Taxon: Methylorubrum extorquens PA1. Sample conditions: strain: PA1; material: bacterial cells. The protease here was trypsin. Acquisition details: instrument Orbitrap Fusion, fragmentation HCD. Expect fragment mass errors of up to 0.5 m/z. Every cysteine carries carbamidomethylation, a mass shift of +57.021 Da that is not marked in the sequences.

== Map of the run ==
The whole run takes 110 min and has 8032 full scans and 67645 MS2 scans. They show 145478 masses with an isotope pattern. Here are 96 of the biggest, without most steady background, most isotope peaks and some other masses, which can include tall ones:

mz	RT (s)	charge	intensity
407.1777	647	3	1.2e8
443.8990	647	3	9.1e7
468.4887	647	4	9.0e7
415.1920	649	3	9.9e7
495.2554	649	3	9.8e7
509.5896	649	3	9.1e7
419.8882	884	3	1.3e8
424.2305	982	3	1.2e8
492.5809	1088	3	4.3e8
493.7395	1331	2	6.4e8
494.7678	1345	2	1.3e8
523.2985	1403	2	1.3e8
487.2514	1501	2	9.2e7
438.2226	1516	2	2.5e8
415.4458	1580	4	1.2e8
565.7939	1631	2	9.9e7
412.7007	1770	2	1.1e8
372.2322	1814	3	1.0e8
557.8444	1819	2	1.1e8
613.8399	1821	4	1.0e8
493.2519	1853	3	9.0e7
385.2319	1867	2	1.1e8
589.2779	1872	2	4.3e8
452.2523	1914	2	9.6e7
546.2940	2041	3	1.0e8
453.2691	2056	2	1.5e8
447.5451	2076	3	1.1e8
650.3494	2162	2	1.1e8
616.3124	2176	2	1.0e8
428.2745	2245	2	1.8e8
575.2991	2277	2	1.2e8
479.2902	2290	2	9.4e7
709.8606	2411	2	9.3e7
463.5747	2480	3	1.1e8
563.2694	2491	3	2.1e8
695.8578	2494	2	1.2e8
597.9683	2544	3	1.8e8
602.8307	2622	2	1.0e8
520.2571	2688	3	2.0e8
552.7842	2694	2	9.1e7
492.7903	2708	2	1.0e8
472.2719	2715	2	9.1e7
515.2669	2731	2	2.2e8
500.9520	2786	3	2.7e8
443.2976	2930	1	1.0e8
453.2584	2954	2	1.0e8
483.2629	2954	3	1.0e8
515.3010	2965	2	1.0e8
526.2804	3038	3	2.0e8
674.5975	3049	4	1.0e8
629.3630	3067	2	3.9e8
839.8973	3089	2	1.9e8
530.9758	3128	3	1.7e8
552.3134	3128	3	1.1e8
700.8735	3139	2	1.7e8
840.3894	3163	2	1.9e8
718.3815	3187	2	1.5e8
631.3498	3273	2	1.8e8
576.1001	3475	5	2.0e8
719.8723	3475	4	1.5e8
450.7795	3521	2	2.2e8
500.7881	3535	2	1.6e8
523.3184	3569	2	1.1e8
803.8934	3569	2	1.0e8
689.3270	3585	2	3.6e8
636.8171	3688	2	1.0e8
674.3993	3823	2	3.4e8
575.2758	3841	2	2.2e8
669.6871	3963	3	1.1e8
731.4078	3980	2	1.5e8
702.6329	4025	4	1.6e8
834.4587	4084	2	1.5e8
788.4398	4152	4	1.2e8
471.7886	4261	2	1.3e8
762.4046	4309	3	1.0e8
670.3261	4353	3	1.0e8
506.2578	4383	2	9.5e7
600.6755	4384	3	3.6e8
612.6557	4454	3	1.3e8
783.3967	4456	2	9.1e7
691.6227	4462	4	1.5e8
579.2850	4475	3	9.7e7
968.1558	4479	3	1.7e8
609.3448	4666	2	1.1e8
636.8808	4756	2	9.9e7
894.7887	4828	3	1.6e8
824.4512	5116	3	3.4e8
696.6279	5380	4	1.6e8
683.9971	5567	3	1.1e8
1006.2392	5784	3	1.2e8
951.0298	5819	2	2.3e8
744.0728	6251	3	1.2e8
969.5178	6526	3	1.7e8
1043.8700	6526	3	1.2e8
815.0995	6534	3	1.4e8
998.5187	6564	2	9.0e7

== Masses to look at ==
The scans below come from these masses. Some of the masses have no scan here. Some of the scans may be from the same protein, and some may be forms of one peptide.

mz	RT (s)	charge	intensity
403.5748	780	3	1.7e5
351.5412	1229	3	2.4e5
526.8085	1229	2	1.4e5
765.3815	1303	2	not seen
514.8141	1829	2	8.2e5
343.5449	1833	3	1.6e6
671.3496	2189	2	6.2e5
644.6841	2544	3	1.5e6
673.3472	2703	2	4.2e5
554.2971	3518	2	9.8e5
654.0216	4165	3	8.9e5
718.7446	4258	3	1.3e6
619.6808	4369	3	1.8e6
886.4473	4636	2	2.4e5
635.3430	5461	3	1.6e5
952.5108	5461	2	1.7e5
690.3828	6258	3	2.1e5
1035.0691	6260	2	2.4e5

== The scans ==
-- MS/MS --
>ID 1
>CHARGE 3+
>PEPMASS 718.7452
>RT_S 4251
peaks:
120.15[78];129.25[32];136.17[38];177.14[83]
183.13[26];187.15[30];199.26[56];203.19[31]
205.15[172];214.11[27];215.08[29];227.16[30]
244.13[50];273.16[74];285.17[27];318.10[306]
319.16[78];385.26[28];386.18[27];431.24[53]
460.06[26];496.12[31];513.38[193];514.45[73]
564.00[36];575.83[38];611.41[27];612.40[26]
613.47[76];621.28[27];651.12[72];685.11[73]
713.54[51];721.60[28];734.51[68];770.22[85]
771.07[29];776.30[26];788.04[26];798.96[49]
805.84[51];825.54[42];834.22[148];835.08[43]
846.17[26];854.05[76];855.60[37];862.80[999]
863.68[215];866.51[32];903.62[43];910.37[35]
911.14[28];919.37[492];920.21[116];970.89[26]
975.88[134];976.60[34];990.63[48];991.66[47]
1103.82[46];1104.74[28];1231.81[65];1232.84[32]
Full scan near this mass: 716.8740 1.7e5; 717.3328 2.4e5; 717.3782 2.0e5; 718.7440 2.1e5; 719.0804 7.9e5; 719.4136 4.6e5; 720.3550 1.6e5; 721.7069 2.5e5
Annotated peaks:
120.15 → imm F
177.14 → a2+
187.15 → b2-H2O+
205.15 → b2+
318.10 → b3+
431.24 → b4+
513.38 → y4+
514.45 → y4+ 13C
685.11 → y12++
770.22 → y14++
834.22 → y16++
862.80 → y17++
903.62 → y8+
919.37 → y18++
975.88 → y19++
990.63 → y9+
1103.82 → y10+
1104.74 → y10+ 13C
1231.81 → y11+
1232.84 → y11+ 13C
Best candidate: GFILGGAVAHQLSSGFVPIRK (near certain)
Source protein: Adenine phosphoribosyltransferase (apt, A9W0A8, Methylorubrum extorquens)

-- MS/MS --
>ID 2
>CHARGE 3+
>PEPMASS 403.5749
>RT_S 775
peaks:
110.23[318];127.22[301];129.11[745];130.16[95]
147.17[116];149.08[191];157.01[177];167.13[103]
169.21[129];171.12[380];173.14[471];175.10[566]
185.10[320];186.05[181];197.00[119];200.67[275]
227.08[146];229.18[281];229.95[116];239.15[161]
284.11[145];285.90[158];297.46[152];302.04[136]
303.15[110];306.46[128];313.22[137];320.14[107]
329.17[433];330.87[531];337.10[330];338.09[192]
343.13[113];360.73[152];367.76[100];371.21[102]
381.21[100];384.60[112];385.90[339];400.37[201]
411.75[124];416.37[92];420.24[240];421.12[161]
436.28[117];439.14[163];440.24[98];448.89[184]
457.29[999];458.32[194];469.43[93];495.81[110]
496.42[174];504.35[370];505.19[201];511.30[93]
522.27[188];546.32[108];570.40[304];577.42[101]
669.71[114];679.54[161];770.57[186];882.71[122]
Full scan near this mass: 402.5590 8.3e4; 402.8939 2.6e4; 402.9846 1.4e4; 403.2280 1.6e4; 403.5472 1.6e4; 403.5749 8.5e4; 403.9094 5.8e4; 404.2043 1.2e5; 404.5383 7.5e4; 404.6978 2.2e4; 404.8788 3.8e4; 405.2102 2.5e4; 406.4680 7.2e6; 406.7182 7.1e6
Annotated peaks:
110.23 → imm H
173.14 → a2+
175.10 → y1+
285.90 → y5++
320.14 → b6++ or b3-H2O+
337.10 → y9+++
385.90 → y7++
400.37 → y3+
436.28 → y8++
439.14 → b4+
457.29 → y4+
458.32 → y4+ 13C
570.40 → y5+
770.57 → y7+
Best candidate: SIHTTVIGPKR (near certain)
Source protein: GTP pyrophosphokinase rsh (relA, A0A2N9APA2, Methylorubrum extorquens)

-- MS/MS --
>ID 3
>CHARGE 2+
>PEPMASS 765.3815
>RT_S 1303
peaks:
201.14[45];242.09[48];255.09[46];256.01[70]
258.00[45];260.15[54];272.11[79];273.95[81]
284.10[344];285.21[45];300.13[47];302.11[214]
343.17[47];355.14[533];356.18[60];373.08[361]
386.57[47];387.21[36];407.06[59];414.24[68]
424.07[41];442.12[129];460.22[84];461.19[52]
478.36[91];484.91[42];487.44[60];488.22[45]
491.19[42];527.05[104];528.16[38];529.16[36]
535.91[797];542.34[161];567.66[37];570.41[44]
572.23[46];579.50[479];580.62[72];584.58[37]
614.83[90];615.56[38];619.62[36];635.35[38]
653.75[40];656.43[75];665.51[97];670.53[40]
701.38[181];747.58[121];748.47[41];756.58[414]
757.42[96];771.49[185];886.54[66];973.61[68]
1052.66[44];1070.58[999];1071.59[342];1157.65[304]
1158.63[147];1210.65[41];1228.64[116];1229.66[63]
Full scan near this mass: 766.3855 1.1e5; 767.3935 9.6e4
Annotated peaks:
201.14 → b2+
255.09 → y2-NH3+
272.11 → y2+
284.10 → b3-H2O+
302.11 → b3+
343.17 → y3+
355.14 → b4-H2O+
373.08 → b4+
414.24 → y4+
442.12 → b5-H2O+
460.22 → b5+
478.36 → y10-H2O++
487.44 → y10++
527.05 → y11-H2O++
535.91 → y11++
542.34 → y6+
579.50 → y12++
614.83 → y13++
665.51 → y14++
670.53 → y7+
756.58 → parent-H2O++
771.49 → y8+
886.54 → y9+
973.61 → y10+
1052.66 → y11-H2O+
1070.58 → y11+
1071.59 → y11+ 13C
1157.65 → y12+
1158.63 → y12+ 13C
1210.65 → y13-H2O+
1228.64 → y13+
1229.66 → y13+ 13C
Best candidate: [Formyl]-TATASPSDTKGAAAPR (very likely)
Source protein: Ribosomal protein uS12 methylthiotransferase RimO (rimO, A9W8D2, Methylorubrum extorquens)

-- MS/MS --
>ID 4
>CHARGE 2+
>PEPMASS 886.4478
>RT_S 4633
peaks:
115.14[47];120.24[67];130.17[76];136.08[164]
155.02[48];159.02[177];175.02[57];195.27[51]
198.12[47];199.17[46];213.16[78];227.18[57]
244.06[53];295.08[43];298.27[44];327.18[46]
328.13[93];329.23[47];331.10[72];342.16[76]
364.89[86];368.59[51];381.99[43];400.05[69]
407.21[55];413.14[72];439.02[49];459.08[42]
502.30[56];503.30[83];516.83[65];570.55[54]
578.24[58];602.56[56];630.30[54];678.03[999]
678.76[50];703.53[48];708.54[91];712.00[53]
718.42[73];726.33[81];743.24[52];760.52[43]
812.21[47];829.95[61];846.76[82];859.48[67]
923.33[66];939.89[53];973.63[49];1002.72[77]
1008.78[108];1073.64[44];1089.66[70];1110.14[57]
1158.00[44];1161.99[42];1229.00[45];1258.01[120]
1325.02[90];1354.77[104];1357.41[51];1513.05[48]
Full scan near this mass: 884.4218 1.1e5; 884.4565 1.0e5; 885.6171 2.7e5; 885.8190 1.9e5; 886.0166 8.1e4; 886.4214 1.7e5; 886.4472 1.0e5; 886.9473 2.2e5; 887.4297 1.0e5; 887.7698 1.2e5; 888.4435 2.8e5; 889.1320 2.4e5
Annotated peaks:
130.17 → y1-NH3+
159.02 → imm W
175.02 → a2+
331.10 → b4+
503.30 → y5+
678.03 → y13++
703.53 → y7+
726.33 → a9+
1089.66 → y10+
1354.77 → y13+
Best candidate: SDGASPPAAWESLVVTGK (toss-up)
Source protein: GTP pyrophosphokinase rsh (relA, A0A2N9APA2, Methylorubrum extorquens), if the peptide is right

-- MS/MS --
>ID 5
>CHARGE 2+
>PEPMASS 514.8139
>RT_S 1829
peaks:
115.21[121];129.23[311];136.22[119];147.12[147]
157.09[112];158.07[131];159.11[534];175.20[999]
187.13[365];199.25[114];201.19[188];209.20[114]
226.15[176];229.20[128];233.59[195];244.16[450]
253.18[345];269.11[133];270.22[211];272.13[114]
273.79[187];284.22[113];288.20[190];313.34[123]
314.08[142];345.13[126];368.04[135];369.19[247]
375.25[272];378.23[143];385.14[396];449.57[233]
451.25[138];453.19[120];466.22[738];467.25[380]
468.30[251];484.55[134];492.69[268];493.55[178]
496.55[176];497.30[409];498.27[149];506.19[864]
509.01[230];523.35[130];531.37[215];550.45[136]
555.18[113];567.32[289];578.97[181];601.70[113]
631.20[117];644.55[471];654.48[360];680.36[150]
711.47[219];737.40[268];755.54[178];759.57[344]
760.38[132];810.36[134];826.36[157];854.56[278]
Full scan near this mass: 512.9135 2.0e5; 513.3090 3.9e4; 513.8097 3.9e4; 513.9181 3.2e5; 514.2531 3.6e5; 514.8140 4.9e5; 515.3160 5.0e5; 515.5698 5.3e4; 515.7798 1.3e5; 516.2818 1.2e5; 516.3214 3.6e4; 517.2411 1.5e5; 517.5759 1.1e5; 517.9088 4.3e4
Annotated peaks:
175.20 → y1+
253.18 → b2-NH3+
270.22 → b2+
375.25 → y3+
385.14 → b3+
506.19 → parent-H2O++
531.37 → y5+
644.55 → y6+
654.48 → b6+
737.40 → b7-H2O+
755.54 → b7+
759.57 → y7+
760.38 → y7+ 13C
854.56 → b8+
Best candidate: LRDLGVTVR (near certain)
Source protein: Adenine phosphoribosyltransferase (apt, A9W0A8, Methylorubrum extorquens)

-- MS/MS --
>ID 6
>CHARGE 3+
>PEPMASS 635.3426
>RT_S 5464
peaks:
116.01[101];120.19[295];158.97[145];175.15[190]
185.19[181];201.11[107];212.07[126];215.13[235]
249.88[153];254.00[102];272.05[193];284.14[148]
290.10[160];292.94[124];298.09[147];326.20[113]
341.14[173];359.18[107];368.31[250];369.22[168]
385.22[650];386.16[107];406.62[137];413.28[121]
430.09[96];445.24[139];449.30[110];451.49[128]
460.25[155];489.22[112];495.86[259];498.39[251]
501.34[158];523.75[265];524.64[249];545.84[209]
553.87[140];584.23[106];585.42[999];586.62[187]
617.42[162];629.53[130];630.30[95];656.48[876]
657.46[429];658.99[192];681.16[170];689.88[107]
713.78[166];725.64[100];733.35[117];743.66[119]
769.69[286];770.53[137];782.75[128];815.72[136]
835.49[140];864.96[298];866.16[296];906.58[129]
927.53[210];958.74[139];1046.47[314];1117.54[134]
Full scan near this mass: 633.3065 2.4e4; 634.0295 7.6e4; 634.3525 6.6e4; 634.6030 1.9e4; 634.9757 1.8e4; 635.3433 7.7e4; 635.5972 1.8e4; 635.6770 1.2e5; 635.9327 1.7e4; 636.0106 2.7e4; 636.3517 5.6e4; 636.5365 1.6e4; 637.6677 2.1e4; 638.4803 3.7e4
Annotated peaks:
120.19 → imm F
175.15 → y1+
215.13 → b2+
249.88 → y4++
368.31 → y3-NH3+
385.22 → y3+
386.16 → y3+ 13C
449.30 → b4+
498.39 → y4+
523.75 → b11-H2O++
585.42 → y5+
629.53 → parent-H2O+++
656.48 → y6+
657.46 → y6+ 13C
835.49 → b8+
906.58 → b9+
927.53 → y9+
1046.47 → b11-H2O+
1117.54 → b12-H2O+
Best candidate: LTFSGEAEAASALASIPIR (near certain)
Source protein: GTP pyrophosphokinase rsh (relA, A0A2N9APA2, Methylorubrum extorquens)

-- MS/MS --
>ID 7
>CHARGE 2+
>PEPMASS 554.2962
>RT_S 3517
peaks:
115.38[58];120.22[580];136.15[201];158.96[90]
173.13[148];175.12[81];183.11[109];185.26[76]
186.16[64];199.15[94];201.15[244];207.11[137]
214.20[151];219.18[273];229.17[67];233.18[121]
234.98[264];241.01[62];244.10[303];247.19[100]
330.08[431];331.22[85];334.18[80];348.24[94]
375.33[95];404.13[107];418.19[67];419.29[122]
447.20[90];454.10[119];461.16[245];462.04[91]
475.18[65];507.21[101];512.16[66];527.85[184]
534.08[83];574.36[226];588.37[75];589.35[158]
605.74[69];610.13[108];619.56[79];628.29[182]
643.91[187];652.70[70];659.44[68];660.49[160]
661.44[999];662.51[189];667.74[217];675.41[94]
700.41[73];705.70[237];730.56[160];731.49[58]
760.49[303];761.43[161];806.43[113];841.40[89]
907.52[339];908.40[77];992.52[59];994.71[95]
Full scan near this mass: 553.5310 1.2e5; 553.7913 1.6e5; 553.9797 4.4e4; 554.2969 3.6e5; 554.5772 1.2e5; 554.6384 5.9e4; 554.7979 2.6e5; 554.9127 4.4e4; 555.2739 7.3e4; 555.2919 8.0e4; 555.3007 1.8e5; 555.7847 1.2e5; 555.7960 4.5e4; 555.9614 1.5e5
Annotated peaks:
120.22 → imm F
173.13 → a2+
183.11 → b2-H2O+
201.15 → b2+
244.10 → y2+
330.08 → b3-H2O+
348.24 → b3+
404.13 → y3+
419.29 → a4+
447.20 → b4+
461.16 → y4+
462.04 → y4+ 13C
574.36 → y5+
661.44 → y6+
662.51 → y6+ 13C
760.49 → y7+
761.43 → y7+ 13C
907.52 → y8+
908.40 → y8+ 13C
Best candidate: ISFVSLGCPK (near certain)
Source protein: Ribosomal protein uS12 methylthiotransferase RimO (rimO, A9W8D2, Methylorubrum extorquens)

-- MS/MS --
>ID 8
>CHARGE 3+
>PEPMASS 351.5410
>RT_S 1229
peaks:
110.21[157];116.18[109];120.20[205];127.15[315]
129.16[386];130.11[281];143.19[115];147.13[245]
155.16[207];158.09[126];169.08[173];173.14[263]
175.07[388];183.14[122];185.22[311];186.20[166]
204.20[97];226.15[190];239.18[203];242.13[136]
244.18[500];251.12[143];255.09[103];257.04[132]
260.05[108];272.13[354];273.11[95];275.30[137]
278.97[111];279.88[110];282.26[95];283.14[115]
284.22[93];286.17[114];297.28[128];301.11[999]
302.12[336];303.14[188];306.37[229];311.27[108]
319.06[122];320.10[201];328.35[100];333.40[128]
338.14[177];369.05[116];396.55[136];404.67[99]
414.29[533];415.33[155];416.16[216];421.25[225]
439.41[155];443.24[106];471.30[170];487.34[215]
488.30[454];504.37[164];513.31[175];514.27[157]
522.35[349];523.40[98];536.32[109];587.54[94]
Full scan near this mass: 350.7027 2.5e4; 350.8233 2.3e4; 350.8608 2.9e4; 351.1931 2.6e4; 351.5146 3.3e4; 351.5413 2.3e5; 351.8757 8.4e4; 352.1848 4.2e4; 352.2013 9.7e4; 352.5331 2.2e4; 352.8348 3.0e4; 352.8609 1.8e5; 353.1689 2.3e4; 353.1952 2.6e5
Against scan 2, the neutral mass is about 156.10 Da lighter. Moved by the same mass: that scan's y3+ to 244.18 (y2+ here), y4+ to 301.11 (y3+ here), y5+ to 414.29 (y4+ here).
Annotated peaks:
129.16 → y1-H2O+
147.13 → y1+
173.14 → a2+
183.14 → b2-H2O+
226.15 → y2-H2O+
244.18 → y2+
301.11 → y3+
338.14 → b3+
414.29 → y4+
415.33 → y4+ 13C
421.25 → b4-H2O+
513.31 → y5+
Best candidate: SIHTTVIGPK (near certain)
Source protein: GTP pyrophosphokinase rsh (relA, A0A2N9APA2, Methylorubrum extorquens)

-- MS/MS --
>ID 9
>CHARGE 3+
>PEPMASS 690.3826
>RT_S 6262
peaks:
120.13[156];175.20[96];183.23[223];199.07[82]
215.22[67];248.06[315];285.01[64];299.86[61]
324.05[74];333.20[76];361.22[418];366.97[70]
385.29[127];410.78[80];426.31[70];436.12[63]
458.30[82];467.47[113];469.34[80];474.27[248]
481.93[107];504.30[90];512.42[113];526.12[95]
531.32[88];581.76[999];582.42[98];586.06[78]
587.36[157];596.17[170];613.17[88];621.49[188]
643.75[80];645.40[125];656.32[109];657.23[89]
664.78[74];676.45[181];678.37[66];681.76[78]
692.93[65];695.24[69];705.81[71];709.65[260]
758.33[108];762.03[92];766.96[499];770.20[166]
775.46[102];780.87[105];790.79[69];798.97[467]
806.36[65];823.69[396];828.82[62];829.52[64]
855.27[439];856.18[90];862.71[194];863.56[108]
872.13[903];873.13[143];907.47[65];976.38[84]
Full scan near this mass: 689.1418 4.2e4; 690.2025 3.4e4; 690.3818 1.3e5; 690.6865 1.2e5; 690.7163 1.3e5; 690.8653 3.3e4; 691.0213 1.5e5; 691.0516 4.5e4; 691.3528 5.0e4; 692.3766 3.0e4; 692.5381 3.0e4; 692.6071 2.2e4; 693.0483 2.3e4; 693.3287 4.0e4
Annotated peaks:
120.13 → imm F
175.20 → y1+
248.06 → b2+
333.20 → a3+
361.22 → b3+
385.29 → y3+
474.27 → b4+
531.32 → b5+
656.32 → y12++
705.81 → y13++
770.20 → y15++
775.46 → y7+
829.52 → b9+
855.27 → y17++
Best candidate: [Carbamyl]-GFILGGAVAHQLSSGFVPIR (very likely)
Source protein: Adenine phosphoribosyltransferase (apt, A9W0A8, Methylorubrum extorquens)

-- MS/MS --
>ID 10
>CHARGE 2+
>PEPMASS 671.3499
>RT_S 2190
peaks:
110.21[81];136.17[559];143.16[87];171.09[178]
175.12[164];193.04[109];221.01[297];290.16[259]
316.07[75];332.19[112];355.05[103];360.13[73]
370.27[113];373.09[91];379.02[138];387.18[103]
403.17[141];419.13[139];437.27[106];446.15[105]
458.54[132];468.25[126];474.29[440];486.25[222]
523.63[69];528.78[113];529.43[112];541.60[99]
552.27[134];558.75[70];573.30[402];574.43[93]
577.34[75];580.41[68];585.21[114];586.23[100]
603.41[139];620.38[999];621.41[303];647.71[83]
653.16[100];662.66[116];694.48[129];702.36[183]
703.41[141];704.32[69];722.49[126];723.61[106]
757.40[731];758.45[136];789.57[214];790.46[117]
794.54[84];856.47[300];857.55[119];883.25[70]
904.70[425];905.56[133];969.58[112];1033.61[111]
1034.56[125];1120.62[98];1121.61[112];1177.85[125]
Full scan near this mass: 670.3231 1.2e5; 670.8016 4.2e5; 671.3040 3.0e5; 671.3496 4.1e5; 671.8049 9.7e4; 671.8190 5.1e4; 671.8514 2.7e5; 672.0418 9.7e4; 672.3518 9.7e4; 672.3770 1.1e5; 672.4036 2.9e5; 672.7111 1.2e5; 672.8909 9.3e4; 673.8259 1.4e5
Annotated peaks:
110.21 → imm H
136.17 → imm Y
143.16 → a2+
171.09 → b2+
175.12 → y1+
360.13 → y4+
373.09 → b4+
468.25 → b5-H2O+
486.25 → b5+
528.78 → y10++
577.34 → y11-H2O++
585.21 → b6+
620.38 → y6+
621.41 → y6+ 13C
722.49 → b7+
757.40 → y7+
758.45 → y7+ 13C
856.47 → y8+
857.55 → y8+ 13C
969.58 → y9+
Best candidate: AVDSLVHPYAGGR (near certain)
Source protein: Adenine phosphoribosyltransferase (apt, A9W0A8, Methylorubrum extorquens)

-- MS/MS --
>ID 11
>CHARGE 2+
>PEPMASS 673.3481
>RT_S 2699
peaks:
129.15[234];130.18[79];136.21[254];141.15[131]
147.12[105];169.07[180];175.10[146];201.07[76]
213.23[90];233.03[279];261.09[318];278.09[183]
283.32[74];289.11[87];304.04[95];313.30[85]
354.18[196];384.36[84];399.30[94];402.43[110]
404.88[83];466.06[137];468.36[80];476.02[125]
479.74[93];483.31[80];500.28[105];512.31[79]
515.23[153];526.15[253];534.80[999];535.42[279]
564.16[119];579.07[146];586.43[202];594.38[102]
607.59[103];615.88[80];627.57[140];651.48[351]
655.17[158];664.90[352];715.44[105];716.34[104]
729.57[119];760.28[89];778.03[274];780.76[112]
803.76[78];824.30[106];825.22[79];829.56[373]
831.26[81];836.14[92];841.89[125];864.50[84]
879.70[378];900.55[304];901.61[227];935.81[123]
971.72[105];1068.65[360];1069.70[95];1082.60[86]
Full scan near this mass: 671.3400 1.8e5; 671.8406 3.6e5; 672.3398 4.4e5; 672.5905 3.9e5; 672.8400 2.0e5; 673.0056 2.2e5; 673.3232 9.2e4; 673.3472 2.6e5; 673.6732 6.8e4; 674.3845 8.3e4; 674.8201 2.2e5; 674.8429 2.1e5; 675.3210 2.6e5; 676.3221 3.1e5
Annotated peaks:
175.10 → y1+
261.09 → b2-NH3+
278.09 → b2+
289.11 → y2+
384.36 → y3-H2O+
402.43 → y3+
500.28 → b5-NH3+
515.23 → y4+
534.80 → y10++
586.43 → y5+
715.44 → y6+
760.28 → b7+
829.56 → y7+
831.26 → b8+
900.55 → y8+
971.72 → y9+
1068.65 → y10+
1069.70 → y10+ 13C
Best candidate: YNPAANEALLNR (near certain)
Source protein: GTP pyrophosphokinase rsh (relA, A0A2N9APA2, Methylorubrum extorquens)

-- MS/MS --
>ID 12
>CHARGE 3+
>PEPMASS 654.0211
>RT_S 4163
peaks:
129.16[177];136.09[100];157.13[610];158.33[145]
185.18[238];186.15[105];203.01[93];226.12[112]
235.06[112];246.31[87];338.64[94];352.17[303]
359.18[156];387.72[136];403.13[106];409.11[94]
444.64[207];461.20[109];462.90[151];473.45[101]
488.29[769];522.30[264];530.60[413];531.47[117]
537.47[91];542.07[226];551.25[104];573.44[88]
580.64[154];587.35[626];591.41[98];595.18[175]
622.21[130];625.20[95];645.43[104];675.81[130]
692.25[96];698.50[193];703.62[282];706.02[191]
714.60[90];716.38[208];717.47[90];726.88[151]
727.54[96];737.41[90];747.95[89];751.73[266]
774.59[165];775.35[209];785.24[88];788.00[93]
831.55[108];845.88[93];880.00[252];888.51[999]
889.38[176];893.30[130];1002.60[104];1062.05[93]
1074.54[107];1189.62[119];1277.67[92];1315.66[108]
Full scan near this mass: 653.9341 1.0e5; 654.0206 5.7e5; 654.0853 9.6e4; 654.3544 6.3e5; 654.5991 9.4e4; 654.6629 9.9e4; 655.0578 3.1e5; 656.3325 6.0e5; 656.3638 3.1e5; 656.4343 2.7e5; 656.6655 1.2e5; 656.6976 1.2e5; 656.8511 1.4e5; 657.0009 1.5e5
Annotated peaks:
157.13 → a2+ or y1-H2O+
185.18 → b2+
359.18 → y3+
387.72 → b7++
488.29 → y4+
537.47 → y10++
587.35 → y5+
645.43 → b6+
716.38 → y6+
717.47 → y6+ 13C
726.88 → y13++
774.59 → b7+ or y14-H2O++
831.55 → y7+ or y15-NH3++
888.51 → y8+ or y16++
1002.60 → y9+
1315.66 → y12+
Best candidate: LAPLLHELANGDEVEIAR (near certain)
Source protein: GTP pyrophosphokinase rsh (relA, A0A2N9APA2, Methylorubrum extorquens)

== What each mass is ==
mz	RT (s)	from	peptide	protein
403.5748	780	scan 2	SIHTTVIGPKR	relA
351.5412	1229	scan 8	SIHTTVIGPK	relA
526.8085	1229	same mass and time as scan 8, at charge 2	SIHTTVIGPK	relA
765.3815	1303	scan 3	[Formyl]-TATASPSDTKGAAAPR	rimO
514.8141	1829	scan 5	LRDLGVTVR	apt
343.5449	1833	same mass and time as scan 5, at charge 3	LRDLGVTVR	apt
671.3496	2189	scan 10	AVDSLVHPYAGGR	apt
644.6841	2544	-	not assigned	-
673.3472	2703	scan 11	YNPAANEALLNR	relA
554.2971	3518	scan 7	ISFVSLGCPK	rimO
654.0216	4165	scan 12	LAPLLHELANGDEVEIAR	relA
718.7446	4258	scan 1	GFILGGAVAHQLSSGFVPIRK	apt
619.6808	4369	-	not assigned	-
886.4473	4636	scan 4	SDGASPPAAWESLVVTGK (only a guess)	relA, if the peptide is right
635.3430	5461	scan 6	LTFSGEAEAASALASIPIR	relA
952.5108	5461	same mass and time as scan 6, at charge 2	LTFSGEAEAASALASIPIR	relA
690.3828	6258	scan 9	[Carbamyl]-GFILGGAVAHQLSSGFVPIR	apt
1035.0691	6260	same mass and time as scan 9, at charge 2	[Carbamyl]-GFILGGAVAHQLSSGFVPIR	apt

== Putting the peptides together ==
- Scans 1, 5, 9 and 10: 4 peptides of Adenine phosphoribosyltransferase (apt, A9W0A8, Methylorubrum extorquens). These scans cover residues 42-54, 65-85 and 165-173 of its 181 residues.
- Scans 2, 6, 8, 11 and 12: 5 peptides of GTP pyrophosphokinase rsh (relA, A0A2N9APA2, Methylorubrum extorquens). These scans cover residues 14-25, 305-315, 438-455 and 582-600 of its 743 residues. Scan 4 may belong here too.
- Scans 3 and 7: 2 peptides of Ribosomal protein uS12 methylthiotransferase RimO (rimO, A9W8D2, Methylorubrum extorquens). These scans cover residues 2-27 of its 448 residues.